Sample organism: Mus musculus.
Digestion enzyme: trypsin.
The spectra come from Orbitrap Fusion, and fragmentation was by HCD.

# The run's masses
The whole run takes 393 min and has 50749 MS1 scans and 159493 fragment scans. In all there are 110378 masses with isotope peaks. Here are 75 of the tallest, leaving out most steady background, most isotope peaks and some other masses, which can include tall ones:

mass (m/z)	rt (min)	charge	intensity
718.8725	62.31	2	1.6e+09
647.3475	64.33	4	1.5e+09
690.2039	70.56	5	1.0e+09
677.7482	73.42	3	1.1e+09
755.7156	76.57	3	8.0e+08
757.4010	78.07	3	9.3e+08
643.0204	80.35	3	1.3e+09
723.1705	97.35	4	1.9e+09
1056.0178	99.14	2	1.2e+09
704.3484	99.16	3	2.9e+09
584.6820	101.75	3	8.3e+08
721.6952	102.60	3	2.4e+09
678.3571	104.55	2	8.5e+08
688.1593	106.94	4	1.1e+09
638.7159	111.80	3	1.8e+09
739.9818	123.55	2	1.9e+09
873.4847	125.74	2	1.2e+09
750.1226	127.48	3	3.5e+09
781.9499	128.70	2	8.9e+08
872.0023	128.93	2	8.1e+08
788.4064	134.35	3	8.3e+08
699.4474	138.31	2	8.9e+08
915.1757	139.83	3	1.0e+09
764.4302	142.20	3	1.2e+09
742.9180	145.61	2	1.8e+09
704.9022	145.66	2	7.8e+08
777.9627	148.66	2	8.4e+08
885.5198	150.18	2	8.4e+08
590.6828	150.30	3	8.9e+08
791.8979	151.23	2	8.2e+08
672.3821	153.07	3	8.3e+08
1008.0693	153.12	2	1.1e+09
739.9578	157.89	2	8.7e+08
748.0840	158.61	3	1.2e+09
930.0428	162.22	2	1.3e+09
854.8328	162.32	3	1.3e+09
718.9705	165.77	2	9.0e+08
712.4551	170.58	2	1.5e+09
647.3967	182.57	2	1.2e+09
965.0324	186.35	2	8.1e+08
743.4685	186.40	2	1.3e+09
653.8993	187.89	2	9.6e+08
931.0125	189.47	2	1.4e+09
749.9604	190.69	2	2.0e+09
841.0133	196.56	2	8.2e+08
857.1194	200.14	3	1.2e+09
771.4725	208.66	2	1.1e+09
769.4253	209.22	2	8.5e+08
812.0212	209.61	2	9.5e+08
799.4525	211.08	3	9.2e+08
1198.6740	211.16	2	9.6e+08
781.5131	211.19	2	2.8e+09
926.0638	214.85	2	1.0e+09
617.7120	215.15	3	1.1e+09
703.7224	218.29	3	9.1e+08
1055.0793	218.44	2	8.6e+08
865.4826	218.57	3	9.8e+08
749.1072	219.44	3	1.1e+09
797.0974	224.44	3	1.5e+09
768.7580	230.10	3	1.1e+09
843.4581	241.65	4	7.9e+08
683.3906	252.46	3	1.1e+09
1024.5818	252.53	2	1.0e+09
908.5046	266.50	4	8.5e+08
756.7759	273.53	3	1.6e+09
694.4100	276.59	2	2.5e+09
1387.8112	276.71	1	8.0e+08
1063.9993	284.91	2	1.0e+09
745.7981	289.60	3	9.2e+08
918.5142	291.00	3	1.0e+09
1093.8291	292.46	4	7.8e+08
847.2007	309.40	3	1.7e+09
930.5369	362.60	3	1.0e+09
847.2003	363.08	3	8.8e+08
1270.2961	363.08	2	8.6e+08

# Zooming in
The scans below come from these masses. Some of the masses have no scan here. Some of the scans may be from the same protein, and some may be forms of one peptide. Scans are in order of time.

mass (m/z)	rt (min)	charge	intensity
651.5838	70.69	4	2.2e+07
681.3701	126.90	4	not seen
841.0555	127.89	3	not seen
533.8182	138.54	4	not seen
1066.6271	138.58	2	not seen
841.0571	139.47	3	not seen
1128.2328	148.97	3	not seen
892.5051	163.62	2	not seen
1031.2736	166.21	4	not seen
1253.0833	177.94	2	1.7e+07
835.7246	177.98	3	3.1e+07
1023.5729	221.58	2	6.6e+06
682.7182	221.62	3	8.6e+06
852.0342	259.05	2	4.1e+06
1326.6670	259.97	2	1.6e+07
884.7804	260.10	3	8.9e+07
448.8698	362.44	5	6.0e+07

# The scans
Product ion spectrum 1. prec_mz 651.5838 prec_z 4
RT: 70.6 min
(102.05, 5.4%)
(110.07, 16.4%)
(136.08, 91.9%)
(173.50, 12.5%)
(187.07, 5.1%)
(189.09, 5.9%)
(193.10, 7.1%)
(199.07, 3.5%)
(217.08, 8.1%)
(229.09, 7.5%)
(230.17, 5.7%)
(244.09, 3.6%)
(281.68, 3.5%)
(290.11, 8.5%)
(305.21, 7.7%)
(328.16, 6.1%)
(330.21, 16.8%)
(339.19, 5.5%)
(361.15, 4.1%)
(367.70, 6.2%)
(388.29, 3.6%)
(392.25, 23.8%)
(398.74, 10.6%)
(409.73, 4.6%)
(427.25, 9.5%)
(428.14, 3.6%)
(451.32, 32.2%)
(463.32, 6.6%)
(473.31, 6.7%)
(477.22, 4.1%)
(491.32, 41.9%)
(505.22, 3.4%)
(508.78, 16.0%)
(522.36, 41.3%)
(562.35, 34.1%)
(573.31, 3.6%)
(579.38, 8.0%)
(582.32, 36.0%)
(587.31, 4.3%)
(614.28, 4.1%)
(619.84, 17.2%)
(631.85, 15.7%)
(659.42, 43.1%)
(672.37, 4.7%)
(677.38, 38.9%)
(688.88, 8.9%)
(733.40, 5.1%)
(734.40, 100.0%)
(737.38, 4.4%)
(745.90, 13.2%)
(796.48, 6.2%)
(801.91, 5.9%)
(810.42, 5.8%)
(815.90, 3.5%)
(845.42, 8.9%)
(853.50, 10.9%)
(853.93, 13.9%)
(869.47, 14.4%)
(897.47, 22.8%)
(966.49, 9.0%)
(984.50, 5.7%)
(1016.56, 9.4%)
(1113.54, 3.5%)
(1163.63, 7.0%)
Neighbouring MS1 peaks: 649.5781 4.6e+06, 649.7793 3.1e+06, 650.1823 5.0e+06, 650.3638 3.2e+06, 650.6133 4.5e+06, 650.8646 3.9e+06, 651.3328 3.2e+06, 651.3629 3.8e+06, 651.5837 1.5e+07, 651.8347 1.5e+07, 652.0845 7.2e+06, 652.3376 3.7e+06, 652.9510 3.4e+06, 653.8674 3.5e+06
Fragment annotation:
102.05: imm. E
110.07: imm. H
136.08: imm. Y
187.07: int AD
189.09: int SE-CO
199.07: int SE-H2O
217.08: int SE
229.09: int NN
244.09: int EN
305.21: cleaved tag
328.16: int NNV
330.21: y3++
392.25: b1
398.74: y4++
427.25: y5++
451.32: y1
463.32: a2
473.31: b2-H2O
491.32: b2
505.22: int FYGH
508.78: y6++
522.36: y2
562.35: b3
582.32: y7++
631.85: y8++
659.42: y3
677.38: b4
688.88: y9++
734.40: b5
737.38: y10-NH3++
745.90: y10++
796.48: y4
801.91: y11-NH3++
810.42: y11++
845.42: y12-NH3++
853.50: y5
853.93: y12++
869.47: a6
897.47: b6
966.49: b7-H2O
984.50: b7
1016.56: y6
1113.54: b8
1163.63: y7
Rank 1: (tmtpro)-SVADGYSENNVFYGHHAK(tmtpro) (99%)

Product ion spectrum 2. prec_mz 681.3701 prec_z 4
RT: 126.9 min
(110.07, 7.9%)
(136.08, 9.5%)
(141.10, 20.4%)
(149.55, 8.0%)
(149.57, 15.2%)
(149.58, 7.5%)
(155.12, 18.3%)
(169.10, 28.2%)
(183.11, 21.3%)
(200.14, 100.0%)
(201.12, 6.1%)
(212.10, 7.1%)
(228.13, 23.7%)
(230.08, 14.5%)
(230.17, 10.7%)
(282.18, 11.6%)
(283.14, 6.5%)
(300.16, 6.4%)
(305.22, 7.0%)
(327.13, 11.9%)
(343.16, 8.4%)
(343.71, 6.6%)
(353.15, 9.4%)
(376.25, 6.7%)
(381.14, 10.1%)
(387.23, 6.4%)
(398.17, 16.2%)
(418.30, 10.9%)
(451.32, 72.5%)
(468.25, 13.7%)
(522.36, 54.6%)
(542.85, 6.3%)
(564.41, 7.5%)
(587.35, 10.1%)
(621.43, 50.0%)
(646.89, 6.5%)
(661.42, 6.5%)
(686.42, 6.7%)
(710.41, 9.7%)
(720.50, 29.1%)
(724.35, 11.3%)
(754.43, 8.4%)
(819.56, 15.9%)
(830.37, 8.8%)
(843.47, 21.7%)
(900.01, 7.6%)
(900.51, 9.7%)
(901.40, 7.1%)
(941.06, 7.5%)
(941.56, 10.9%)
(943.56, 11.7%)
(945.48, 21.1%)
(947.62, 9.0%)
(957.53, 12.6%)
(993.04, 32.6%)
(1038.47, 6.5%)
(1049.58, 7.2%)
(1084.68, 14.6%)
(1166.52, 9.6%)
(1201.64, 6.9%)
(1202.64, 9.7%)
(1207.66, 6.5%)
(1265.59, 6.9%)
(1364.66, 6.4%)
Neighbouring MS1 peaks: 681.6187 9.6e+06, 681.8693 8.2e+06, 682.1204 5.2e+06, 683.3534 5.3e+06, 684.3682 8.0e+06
Fragment annotation:
110.07: imm. H
136.08: imm. Y
141.10: int PA-CO
169.10: int PA
200.14: a2
212.10: int NP
228.13: b2
230.08: int DN
282.18: int PAI
283.14: int NPA
300.16: int IAD
305.22: cleaved tag
327.13: int DNP
343.16: b3
398.17: int DNPA
451.32: y1
468.25: int PAIAD
522.36: y2
542.85: y7++
621.43: y3
646.89: y9++
720.50: y4
819.56: y5
843.47: y12++
900.01: y13++
900.51: y13++ isotope
947.62: y6
957.53: y14++
993.04: y15++
1049.58: y16++
1084.68: y7
Rank 1: NIDNPAIADIYTEHAHQVVVAK(tmtpro) (99%)

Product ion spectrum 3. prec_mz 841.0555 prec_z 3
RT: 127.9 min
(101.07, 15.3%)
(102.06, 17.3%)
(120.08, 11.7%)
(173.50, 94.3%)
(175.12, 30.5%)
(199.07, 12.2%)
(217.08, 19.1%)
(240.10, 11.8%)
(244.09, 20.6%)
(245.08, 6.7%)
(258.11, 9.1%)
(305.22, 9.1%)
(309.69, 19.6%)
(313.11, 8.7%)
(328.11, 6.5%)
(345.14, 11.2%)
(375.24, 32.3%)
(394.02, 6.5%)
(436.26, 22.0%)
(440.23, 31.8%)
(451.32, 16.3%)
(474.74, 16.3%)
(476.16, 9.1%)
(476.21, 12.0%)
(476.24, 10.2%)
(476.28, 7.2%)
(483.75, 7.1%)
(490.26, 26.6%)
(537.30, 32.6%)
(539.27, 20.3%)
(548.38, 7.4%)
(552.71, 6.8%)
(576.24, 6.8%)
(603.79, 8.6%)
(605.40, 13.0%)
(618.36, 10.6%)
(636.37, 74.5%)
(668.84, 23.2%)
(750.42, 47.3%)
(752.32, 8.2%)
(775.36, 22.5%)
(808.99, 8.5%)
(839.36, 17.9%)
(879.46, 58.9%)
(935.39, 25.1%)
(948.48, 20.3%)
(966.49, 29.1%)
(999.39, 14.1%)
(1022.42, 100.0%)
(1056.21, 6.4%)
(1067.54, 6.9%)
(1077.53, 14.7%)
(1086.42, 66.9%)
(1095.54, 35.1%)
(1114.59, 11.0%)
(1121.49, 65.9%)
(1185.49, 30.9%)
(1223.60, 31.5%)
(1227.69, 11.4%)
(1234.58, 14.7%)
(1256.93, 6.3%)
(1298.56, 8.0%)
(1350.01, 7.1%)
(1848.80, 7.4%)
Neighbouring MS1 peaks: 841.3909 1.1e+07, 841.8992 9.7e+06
Fragment annotation:
101.07: imm. Q
102.06: imm. E
175.12: y1
199.07: int ES-H2O
217.08: int ES
240.10: int EQ-H2O
244.09: int NE
258.11: int EQ
305.22: cleaved tag
345.14: int SEQ
375.24: y3
436.26: b1
490.26: y4
537.30: b2
618.36: b3-H2O
636.37: b3
750.42: b4
775.36: y7-CH4SO
839.36: y7
879.46: b5
935.39: y8-CH4SO
948.48: b6-H2O
966.49: b6
999.39: y8
1022.42: y9-CH4SO
1067.54: a7
1077.53: b7-H2O
1086.42: y9
1095.54: b7
1121.49: y10-CH4SO
1185.49: y10
1223.60: b8
1234.58: y11-CH4SO
Rank 1: (tmtpro)-MTVNESEQLVSC(cam)SM(ox)DDTVR (99%)

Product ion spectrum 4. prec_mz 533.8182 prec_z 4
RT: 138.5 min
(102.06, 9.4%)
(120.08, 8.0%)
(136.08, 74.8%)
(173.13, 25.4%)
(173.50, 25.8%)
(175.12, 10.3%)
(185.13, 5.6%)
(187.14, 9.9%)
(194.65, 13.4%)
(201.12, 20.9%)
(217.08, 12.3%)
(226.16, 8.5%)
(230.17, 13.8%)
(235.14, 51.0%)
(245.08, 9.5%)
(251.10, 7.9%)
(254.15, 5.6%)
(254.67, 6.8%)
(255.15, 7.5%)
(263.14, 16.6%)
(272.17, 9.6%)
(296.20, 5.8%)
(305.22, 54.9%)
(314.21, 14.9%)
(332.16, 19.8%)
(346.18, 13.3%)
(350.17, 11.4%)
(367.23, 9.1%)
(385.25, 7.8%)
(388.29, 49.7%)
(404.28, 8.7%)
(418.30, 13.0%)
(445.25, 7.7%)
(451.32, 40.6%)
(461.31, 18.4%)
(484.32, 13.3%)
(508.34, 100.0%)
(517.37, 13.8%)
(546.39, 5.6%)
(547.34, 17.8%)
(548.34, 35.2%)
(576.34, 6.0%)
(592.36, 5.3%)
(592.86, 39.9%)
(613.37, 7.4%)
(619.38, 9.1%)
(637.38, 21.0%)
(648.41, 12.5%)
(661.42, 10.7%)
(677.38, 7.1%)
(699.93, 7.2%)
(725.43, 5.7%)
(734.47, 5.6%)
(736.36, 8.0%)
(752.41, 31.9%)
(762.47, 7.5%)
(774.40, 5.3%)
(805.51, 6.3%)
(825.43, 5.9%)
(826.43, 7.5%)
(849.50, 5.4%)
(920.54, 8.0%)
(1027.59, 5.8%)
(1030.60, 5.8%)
Fragment annotation:
102.06: imm. E
136.08: imm. Y
173.13: int SI-CO
185.13: int LA
201.12: int SI
217.08: int DE-CO
226.16: y1++
235.14: a2
245.08: int DE
251.10: int YS
254.67: y2++
263.14: b2
296.20: int SIL-H2O
305.22: cleaved tag
314.21: int SIL
332.16: b3-H2O
350.17: b3
385.25: int SILA
445.25: b4-H2O
451.32: y1
508.34: y2
546.39: int LK(tmtpro)
548.34: int K(tmtpro)D
576.34: b5
592.86: y5++
619.38: y3-H2O
637.38: y3
661.42: int LK(tmtpro)D
677.38: int K(tmtpro)DE
699.93: y7++
734.47: int STLK(tmtpro)
752.41: y4
762.47: int TLK(tmtpro)D
Rank 1: VYSILASTLK(tmtpro)DEGK(tmtpro) (99%)

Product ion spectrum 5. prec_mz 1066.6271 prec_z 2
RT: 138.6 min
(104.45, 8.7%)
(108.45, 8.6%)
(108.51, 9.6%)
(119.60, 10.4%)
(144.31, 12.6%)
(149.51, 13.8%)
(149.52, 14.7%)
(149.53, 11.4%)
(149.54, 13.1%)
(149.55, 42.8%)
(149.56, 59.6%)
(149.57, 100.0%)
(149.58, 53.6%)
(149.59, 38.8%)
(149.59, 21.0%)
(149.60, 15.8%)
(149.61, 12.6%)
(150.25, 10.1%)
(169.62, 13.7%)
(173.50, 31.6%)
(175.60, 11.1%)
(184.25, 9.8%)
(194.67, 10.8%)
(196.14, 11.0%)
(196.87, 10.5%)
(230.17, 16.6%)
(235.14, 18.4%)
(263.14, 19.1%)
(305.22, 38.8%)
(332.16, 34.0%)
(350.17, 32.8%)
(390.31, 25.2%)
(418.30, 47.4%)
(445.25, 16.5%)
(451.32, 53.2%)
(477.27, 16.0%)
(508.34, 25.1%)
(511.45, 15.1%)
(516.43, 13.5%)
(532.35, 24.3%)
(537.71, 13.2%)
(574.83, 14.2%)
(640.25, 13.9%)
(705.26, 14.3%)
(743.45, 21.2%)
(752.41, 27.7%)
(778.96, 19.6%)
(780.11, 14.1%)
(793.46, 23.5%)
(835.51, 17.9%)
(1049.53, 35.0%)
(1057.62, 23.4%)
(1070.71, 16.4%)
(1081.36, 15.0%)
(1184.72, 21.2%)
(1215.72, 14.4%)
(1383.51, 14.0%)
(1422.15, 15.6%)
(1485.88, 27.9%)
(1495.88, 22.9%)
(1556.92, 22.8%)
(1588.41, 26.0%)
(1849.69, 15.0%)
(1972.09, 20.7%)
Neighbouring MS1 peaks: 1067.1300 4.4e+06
Same neutral mass as scan 4, in a different charge state and at about the same time. Recurring here: that scan's b2, b3, y1, y2 and y4.
Fragment annotation:
235.14: a2
263.14: b2
305.22: cleaved tag
332.16: b3-H2O
350.17: b3
445.25: b4-H2O
451.32: y1
477.27: int YSIL
508.34: y2
743.45: y8++
752.41: y4
778.96: y9++
835.51: y10++
1057.62: precursor-H2O++
1184.72: y5
1485.88: y8
1495.88: b11
1556.92: y9
Rank 1: VYSILASTLK(tmtpro)DEGK(tmtpro) (99%)

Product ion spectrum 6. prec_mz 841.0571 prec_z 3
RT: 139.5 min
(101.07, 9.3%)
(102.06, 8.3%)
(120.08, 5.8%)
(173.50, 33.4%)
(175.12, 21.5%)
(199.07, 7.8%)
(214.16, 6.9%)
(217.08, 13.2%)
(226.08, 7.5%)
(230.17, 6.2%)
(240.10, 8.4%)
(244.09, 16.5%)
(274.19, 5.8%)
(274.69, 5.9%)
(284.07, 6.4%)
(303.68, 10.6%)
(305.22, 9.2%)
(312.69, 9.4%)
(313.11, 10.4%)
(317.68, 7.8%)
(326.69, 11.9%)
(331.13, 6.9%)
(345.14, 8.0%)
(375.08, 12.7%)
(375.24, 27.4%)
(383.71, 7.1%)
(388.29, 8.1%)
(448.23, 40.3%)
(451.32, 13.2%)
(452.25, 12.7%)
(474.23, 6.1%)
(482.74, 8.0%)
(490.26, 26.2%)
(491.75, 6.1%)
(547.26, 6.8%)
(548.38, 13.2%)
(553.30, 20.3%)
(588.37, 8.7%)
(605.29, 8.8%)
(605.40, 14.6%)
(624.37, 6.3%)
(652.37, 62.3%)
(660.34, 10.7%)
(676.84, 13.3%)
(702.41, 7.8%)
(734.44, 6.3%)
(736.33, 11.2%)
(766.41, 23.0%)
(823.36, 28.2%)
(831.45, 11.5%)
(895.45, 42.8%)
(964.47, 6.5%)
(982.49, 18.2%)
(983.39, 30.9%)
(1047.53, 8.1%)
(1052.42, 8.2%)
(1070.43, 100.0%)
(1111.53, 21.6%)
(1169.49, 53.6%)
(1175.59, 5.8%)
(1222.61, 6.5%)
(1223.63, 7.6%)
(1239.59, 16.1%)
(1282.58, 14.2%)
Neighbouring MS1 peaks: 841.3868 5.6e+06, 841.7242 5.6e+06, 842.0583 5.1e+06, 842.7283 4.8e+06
Same precursor as scan 3, but 12 min later. A modification may sit on another residue here, which would move the fragments between the two sites. Shared peaks include that scan's y1, y3 and y4.
Fragment annotation:
101.07: imm. Q
102.06: imm. E
175.12: y1
199.07: int ES-H2O
217.08: int ES
226.08: int NE-H2O
244.09: int NE
274.19: y2
305.22: cleaved tag
313.11: int NES-H2O
331.13: int NES
345.14: int SEQ
375.24: y3
452.25: b1
490.26: y4
553.30: b2
588.37: b3-CH4SO
605.29: y5
624.37: a3
652.37: b3
702.41: b4-CH4SO
736.33: y6
766.41: b4
823.36: y7
831.45: b5-CH4SO
895.45: b5
964.47: b6-H2O
982.49: b6
983.39: y8
1047.53: b7-CH4SO
1052.42: y9-H2O
1070.43: y9
1111.53: b7
1169.49: y10
1175.59: b8-CH4SO
1239.59: b8
1282.58: y11
Rank 1: (tmtpro)-M(ox)TVNESEQLVSC(cam)SMDDTVR (99%)

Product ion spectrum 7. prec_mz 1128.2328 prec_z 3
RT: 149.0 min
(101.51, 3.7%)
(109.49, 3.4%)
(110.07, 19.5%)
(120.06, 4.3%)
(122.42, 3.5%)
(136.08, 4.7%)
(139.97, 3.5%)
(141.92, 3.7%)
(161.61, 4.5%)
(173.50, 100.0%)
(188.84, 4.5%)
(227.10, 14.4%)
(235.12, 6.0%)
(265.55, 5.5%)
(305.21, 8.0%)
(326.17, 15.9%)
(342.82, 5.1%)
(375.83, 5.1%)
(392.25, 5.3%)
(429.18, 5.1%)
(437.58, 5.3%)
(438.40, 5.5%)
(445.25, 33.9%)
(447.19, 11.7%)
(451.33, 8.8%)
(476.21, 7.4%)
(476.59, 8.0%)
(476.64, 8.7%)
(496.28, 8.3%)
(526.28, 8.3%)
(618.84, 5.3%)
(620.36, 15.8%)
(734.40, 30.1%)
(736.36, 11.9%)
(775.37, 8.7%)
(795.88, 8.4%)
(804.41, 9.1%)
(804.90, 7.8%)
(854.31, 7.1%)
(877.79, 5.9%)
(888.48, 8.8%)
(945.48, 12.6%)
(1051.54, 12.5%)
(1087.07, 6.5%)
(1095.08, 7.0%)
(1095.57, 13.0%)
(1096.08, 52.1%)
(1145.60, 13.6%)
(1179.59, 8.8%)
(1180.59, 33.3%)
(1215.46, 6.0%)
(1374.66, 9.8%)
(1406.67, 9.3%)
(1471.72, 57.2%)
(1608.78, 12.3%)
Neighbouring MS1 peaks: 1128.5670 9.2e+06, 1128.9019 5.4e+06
Fragment annotation:
110.07: imm. H
136.08: imm. Y
227.10: int EP
235.12: int HP
305.21: cleaved tag
326.17: int PEV
392.25: b1
445.25: y4
447.19: int PGYE
496.28: int PEVVA
620.36: b3
734.40: b4
736.36: y16++
775.37: y8
795.88: y17-H2O++
804.90: y17++
888.48: b6
945.48: y10
1051.54: b7
1145.60: y12
1180.59: b8
1374.66: y15
1406.67: b10
1471.72: y16
1608.78: y17
Rank 1: (tmtpro)-SIDNPGYEPEVVAVHPGGDTVAVGGTDGNVR (90%)

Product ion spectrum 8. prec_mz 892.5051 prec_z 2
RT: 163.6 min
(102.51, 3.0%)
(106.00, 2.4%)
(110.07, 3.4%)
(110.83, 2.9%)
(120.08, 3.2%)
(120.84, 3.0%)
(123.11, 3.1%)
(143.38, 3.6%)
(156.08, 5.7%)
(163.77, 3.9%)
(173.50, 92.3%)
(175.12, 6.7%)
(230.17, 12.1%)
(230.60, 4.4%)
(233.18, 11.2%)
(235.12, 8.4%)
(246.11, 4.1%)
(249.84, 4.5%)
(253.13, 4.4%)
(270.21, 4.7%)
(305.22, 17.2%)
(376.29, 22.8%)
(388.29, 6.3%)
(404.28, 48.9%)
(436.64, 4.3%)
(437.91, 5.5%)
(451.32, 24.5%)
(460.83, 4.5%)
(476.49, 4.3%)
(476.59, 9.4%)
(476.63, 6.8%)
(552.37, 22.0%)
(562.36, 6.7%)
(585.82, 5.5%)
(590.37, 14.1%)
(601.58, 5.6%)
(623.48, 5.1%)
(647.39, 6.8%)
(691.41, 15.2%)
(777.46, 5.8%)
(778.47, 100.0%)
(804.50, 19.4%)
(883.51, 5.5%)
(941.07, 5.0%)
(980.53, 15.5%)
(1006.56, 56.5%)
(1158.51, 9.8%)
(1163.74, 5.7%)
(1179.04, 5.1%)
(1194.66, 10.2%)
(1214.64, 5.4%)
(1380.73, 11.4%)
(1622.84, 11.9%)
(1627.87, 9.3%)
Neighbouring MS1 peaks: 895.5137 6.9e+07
Fragment annotation:
305.22: cleaved tag
376.29: a1
404.28: b1
451.32: y1
552.37: y2
562.36: a2
590.37: b2
691.41: b3
778.47: y4
804.50: b4
883.51: precursor-H2O++
980.53: y6
1006.56: b6
1194.66: y8
1214.64: b8-H2O
1380.73: y9
Rank 1: (tmtpro)-VWTLSDPETK(tmtpro) (99%)

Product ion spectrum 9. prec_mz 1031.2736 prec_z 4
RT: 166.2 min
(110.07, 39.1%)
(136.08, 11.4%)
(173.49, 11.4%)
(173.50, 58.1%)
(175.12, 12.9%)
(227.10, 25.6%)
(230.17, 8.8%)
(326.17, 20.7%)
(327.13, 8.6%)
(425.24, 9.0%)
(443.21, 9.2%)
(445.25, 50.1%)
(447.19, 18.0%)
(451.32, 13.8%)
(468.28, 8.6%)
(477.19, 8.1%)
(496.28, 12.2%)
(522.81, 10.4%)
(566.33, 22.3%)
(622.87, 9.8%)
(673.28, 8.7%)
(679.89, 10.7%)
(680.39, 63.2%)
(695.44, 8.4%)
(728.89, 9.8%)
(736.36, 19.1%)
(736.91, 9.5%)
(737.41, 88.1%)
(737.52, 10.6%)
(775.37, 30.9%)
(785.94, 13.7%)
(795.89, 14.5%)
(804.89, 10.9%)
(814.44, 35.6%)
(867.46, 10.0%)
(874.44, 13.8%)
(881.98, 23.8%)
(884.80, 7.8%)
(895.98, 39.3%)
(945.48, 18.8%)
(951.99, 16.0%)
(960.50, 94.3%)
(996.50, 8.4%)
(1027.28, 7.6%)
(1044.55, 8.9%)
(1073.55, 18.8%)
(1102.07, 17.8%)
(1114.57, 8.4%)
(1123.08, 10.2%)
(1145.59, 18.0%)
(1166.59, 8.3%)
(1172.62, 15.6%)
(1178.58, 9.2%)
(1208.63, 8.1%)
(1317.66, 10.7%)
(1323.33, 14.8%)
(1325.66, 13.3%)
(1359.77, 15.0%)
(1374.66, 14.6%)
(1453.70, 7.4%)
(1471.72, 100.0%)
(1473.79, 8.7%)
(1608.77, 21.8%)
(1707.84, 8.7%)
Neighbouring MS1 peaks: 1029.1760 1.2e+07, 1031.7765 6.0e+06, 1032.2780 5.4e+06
Against scan 7, the neutral mass is about 739.39 Da heavier. Recurring here: that scan's y8, y10, y12, y15, y16, y16++, y17 and y17++. Shifted by that mass: that scan's b3 to 1359.77 (b6 here), b4 to 1473.79 (b7 here).
Fragment annotation:
110.07: imm. H
136.08: imm. Y
175.12: y1
227.10: int EP
326.17: int PEV
327.13: int DNP
425.24: int PEVV
445.25: y4
447.19: int PGYE
496.28: int PEVVA
522.81: b3++
566.33: b4++
622.87: b5++
673.28: int PGYEPE
680.39: b6++
728.89: b7-NH3++
736.36: y16++
737.41: b7++
737.52: b1
775.37: y8
785.94: b8++
795.89: y17-H2O++
804.89: y17++
814.44: b9++
874.44: y9
895.98: b10++
945.48: y10
951.99: b11-NH3++
960.50: b11++
1044.55: y11
1073.55: b13++
1102.07: y23++
1114.57: b14-NH3++
1123.08: b14++
1145.59: y12
1166.59: y24++
1172.62: b15++
1359.77: b6
1374.66: y15
1453.70: y16-H2O
1471.72: y16
1473.79: b7
1608.77: y17
1707.84: y18
Rank 1: (tmtpro)-K(tmtpro)C(cam)FSIDNPGYEPEVVAVHPGGDTVAVGGTDGNVR (99%)

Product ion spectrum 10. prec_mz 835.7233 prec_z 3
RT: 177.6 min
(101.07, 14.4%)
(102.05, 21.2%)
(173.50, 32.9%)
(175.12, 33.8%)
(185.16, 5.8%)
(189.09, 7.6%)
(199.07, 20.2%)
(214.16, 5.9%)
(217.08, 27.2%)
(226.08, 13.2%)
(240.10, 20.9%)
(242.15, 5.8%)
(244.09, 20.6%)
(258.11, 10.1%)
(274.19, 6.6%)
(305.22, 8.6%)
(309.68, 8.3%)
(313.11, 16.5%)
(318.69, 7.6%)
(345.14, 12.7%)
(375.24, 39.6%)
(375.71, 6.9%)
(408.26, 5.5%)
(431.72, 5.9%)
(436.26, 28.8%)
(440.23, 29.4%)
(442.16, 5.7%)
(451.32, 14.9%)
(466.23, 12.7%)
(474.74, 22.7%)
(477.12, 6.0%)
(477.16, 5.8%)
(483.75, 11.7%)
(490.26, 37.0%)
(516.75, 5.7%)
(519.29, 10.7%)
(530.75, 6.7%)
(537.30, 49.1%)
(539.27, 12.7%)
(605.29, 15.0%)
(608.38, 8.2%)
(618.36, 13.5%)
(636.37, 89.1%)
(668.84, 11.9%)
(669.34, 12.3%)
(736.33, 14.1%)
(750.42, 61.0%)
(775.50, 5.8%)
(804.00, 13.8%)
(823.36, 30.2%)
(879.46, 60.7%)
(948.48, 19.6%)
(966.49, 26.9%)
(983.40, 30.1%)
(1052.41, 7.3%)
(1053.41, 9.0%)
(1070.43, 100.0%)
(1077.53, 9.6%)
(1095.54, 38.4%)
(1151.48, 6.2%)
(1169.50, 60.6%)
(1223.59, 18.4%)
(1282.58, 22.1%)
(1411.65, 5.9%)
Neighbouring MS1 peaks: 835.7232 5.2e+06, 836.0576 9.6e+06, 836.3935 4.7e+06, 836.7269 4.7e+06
Relative to scan 3, the neutral mass is about 16.00 Da lighter. The peaks in common include scan 3's b4, b5, b6, b7, b8, y1, y3 and y4. Moved by the same mass: that scan's y7 to 823.36, y8 to 983.40, y9 to 1070.43, y10 to 1169.50.
Fragment annotation:
101.07: imm. Q
102.05: imm. E
175.12: y1
189.09: int ES-CO
199.07: int ES-H2O
214.16: int QL-CO
217.08: int ES
226.08: int NE-H2O
240.10: int EQ-H2O
242.15: int QL
244.09: int NE
258.11: int EQ
274.19: y2
305.22: cleaved tag
345.14: int SEQ
375.24: y3
408.26: a1
436.26: b1
490.26: y4
519.29: b2-H2O
537.30: b2
605.29: y5
608.38: a3
618.36: b3-H2O
636.37: b3
736.33: y6
750.42: b4
823.36: y7
879.46: b5
948.48: b6-H2O
966.49: b6
983.40: y8
1052.41: y9-H2O
1053.41: y9-H2O isotope
1070.43: y9
1077.53: b7-H2O
1095.54: b7
1151.48: y10-H2O
1169.50: y10
1223.59: b8
1282.58: y11
Rank 1: (tmtpro)-MTVNESEQLVSC(cam)SMDDTVR (99%)

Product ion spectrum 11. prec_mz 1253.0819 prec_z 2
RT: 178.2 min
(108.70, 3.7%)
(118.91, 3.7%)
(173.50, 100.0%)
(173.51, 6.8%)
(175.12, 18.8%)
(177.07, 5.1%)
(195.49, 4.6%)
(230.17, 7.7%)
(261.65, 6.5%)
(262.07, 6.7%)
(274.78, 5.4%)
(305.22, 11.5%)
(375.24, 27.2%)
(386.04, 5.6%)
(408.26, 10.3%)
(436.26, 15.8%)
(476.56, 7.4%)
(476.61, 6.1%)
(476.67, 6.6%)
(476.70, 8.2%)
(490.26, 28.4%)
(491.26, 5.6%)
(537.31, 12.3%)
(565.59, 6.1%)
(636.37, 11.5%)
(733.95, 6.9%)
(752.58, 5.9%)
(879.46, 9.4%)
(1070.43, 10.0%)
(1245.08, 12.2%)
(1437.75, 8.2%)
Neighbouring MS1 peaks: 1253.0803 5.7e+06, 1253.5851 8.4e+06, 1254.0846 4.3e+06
Same neutral mass as scan 10, at another charge. Shared peaks include that scan's b1, b2, b3, b5, y1, y3, y4 and y9.
Fragment annotation:
175.12: y1
305.22: cleaved tag
375.24: y3
408.26: a1
436.26: b1
490.26: y4
537.31: b2
636.37: b3
879.46: b5
1070.43: y9
Rank 1: (tmtpro)-MTVNESEQLVSC(cam)SMDDTVR (90%)

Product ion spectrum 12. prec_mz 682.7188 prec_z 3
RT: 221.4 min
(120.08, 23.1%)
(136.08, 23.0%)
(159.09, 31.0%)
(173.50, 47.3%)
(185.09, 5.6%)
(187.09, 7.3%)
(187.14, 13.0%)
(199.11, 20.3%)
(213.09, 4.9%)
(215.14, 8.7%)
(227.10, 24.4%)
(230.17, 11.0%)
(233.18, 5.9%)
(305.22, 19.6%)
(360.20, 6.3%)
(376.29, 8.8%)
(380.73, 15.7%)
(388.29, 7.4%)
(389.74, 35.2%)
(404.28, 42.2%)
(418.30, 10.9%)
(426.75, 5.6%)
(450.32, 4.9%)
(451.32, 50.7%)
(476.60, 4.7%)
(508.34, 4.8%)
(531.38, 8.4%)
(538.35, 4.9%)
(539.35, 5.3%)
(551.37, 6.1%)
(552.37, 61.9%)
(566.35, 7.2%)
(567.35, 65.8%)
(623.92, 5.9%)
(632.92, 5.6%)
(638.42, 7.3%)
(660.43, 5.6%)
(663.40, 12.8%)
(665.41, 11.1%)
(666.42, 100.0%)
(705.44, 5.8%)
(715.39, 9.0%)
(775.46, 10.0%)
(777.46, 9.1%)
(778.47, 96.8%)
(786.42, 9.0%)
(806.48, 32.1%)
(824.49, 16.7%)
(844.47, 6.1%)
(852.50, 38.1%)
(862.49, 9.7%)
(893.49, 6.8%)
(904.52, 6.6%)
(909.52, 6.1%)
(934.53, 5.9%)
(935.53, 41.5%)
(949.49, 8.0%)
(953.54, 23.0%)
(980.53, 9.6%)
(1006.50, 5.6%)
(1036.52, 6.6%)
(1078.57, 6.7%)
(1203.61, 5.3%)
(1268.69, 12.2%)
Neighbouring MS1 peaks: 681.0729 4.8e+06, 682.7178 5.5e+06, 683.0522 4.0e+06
Compared with scan 8, the neutral mass is about 262.14 Da heavier. Shared peaks include that scan's b1, y1, y2, y4 and y6. Shifted by that mass: that scan's b2 to 852.50 (b4 here), b3 to 953.54 (b5 here), b6 to 1268.69 (b8 here).
Fragment annotation:
136.08: imm. Y
159.09: imm. W
185.09: int DP-CO
187.14: int TL-CO
199.11: int PE-CO
213.09: int DP
215.14: int TL
227.10: int PE
305.22: cleaved tag
376.29: a1
380.73: y4-H2O++
389.74: y4++
404.28: b1
451.32: y1
539.35: a2
552.37: y2
567.35: b2
638.42: a3
663.40: y3-H2O
666.42: b3
778.47: y4
852.50: b4
893.49: y5
935.53: b5-H2O
953.54: b5
980.53: y6
1268.69: b8
Rank 1: (tmtpro)-VYVWTLSDPETK(tmtpro) (99%)

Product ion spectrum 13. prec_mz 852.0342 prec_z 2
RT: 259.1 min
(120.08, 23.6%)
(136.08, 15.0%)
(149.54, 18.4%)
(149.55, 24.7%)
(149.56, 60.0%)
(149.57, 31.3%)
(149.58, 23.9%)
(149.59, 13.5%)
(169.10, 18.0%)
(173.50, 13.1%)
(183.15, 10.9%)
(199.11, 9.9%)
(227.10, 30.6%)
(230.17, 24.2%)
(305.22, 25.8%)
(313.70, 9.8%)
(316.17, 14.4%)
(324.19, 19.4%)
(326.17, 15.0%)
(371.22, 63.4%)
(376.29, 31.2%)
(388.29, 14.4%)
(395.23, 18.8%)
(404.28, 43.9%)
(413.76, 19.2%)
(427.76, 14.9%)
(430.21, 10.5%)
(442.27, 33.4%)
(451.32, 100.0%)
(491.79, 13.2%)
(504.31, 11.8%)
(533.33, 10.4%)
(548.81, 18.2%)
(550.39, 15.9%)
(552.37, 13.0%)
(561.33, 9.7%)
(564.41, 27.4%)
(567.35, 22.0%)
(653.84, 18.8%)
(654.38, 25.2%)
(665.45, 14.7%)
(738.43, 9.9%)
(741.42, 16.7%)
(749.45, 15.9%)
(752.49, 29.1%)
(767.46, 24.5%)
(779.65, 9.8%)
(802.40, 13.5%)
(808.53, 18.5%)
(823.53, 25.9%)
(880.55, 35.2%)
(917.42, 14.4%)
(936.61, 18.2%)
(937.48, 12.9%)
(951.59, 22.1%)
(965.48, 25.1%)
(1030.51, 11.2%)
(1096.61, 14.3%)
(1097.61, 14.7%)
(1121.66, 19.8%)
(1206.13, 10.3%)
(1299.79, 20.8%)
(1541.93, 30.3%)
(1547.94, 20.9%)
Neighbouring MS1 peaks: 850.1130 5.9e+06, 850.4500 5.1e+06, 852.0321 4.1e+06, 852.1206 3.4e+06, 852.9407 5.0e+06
Fragment annotation:
136.08: imm. Y
305.22: cleaved tag
376.29: a1
404.28: b1
451.32: y1
564.41: y2
567.35: b2
654.38: b3
665.45: y3
749.45: b4-H2O
752.49: y4
767.46: b4
823.53: y5
880.55: b5
936.61: y6
951.59: b6
1121.66: b8-H2O
1299.79: y9
Rank 1: (tmtpro)-VYSILASTLK(tmtpro) (99%)

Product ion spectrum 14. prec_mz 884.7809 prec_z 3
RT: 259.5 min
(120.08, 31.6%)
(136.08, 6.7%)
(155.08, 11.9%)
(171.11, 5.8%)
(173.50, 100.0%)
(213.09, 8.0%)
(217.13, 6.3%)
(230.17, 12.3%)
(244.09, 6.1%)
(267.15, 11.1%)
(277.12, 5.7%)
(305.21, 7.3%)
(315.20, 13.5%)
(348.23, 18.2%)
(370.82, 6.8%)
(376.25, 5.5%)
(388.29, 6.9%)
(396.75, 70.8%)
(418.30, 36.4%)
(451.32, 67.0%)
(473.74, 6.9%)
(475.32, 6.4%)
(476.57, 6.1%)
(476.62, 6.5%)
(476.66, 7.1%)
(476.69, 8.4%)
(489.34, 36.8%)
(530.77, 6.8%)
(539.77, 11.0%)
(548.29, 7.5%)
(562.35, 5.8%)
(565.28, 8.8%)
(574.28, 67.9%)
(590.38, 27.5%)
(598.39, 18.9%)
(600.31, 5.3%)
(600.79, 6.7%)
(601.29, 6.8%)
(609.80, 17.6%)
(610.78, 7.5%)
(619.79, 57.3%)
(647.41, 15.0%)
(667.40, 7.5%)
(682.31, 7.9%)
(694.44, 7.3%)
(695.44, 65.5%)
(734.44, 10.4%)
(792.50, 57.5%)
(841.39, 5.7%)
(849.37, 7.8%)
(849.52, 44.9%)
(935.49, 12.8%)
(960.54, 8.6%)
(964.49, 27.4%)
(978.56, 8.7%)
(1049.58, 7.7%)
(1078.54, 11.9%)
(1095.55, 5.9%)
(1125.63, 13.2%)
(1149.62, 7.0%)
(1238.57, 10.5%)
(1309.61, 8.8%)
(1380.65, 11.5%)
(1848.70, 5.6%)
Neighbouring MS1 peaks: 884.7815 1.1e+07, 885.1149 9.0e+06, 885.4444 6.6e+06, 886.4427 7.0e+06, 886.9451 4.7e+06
Fragment annotation:
120.08: imm. F
155.08: int GP
277.12: int FE
305.21: cleaved tag
348.23: y3++
396.75: y4++
418.30: b1
451.32: y1
489.34: b2
590.38: b3
598.39: y2
647.41: b4
695.44: y3
734.44: b5
792.50: y4
849.52: y5
960.54: y6-H2O
964.49: b7
978.56: y6
1078.54: b8
1125.63: y7
1238.57: b9
1309.61: b10
1380.65: b11
Rank 1: (tmtpro)-LATGSDDNC(cam)AAFFEGPPFK(tmtpro) (99%)

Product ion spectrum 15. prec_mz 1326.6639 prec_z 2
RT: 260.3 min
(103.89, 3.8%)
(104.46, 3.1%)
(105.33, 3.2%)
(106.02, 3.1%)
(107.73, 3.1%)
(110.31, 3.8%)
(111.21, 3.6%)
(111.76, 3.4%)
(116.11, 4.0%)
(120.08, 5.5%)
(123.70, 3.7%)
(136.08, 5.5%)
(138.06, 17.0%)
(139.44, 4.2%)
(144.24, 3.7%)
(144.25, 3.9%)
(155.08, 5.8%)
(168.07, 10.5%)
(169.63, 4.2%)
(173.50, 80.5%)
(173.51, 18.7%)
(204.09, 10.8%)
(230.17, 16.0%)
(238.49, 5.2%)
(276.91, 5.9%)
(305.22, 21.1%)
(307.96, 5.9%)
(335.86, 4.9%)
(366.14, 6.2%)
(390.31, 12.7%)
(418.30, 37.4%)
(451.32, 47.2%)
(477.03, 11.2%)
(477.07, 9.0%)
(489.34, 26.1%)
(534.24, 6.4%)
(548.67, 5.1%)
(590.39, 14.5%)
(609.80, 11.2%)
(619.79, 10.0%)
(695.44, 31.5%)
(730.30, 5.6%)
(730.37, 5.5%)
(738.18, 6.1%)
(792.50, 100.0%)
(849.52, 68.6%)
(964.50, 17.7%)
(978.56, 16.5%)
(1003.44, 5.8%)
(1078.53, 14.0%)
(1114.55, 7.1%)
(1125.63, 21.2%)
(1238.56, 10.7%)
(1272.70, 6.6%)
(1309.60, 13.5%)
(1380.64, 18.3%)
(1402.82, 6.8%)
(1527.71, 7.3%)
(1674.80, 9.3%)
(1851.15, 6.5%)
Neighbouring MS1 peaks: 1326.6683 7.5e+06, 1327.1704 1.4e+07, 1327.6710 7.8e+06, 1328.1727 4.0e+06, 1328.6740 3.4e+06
The same neutral mass as scan 14, at another charge. The peaks in common include that scan's b10, b11, y1, y3, y4, y5, y6 and y7.
Fragment annotation:
120.08: imm. F
155.08: int GP
305.22: cleaved tag
390.31: a1
418.30: b1
451.32: y1
489.34: b2
590.39: b3
695.44: y3
792.50: y4
849.52: y5
964.50: b7
978.56: y6
1078.53: b8
1125.63: y7
1238.56: b9
1272.70: y8
1309.60: b10
1380.64: b11
1527.71: b12
Rank 1: (tmtpro)-LATGSDDNC(cam)AAFFEGPPFK(tmtpro) (99%)

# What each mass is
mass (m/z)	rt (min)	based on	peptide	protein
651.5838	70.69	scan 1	(tmtpro)-SVADGYSENNVFYGHHAK(tmtpro)	Wdr1
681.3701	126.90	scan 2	NIDNPAIADIYTEHAHQVVVAK(tmtpro)	Wdr1
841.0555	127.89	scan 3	(tmtpro)-MTVNESEQLVSC(cam)SM(ox)DDTVR	Wdr1
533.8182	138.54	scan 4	VYSILASTLK(tmtpro)DEGK(tmtpro)	Wdr1
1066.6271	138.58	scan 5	VYSILASTLK(tmtpro)DEGK(tmtpro)	Wdr1
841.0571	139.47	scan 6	(tmtpro)-M(ox)TVNESEQLVSC(cam)SMDDTVR	Wdr1
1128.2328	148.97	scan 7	(tmtpro)-SIDNPGYEPEVVAVHPGGDTVAVGGTDGNVR	Wdr1
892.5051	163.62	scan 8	(tmtpro)-VWTLSDPETK(tmtpro)	Wdr1
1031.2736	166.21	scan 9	(tmtpro)-K(tmtpro)C(cam)FSIDNPGYEPEVVAVHPGGDTVAVGGTDGNVR	Wdr1
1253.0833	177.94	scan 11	(tmtpro)-MTVNESEQLVSC(cam)SMDDTVR	Wdr1
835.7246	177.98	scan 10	(tmtpro)-MTVNESEQLVSC(cam)SMDDTVR	Wdr1
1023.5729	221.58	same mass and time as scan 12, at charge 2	(tmtpro)-VYVWTLSDPETK(tmtpro)	Wdr1
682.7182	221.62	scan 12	(tmtpro)-VYVWTLSDPETK(tmtpro)	Wdr1
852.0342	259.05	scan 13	(tmtpro)-VYSILASTLK(tmtpro)	Wdr1
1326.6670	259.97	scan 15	(tmtpro)-LATGSDDNC(cam)AAFFEGPPFK(tmtpro)	Wdr1
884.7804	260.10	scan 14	(tmtpro)-LATGSDDNC(cam)AAFFEGPPFK(tmtpro)	Wdr1
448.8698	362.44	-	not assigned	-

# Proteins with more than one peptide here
- Scans 1, 2, 3, 4, 5, 6, 7, 8, 9, 10, 11, 12, 13, 14 and 15: 10 peptides of WD repeat-containing protein 1 (Wdr1, O88342). These scans cover residues 44-65, 162-180, 371-389, 437-484, 517-534 and 556-567 of its 606 residues.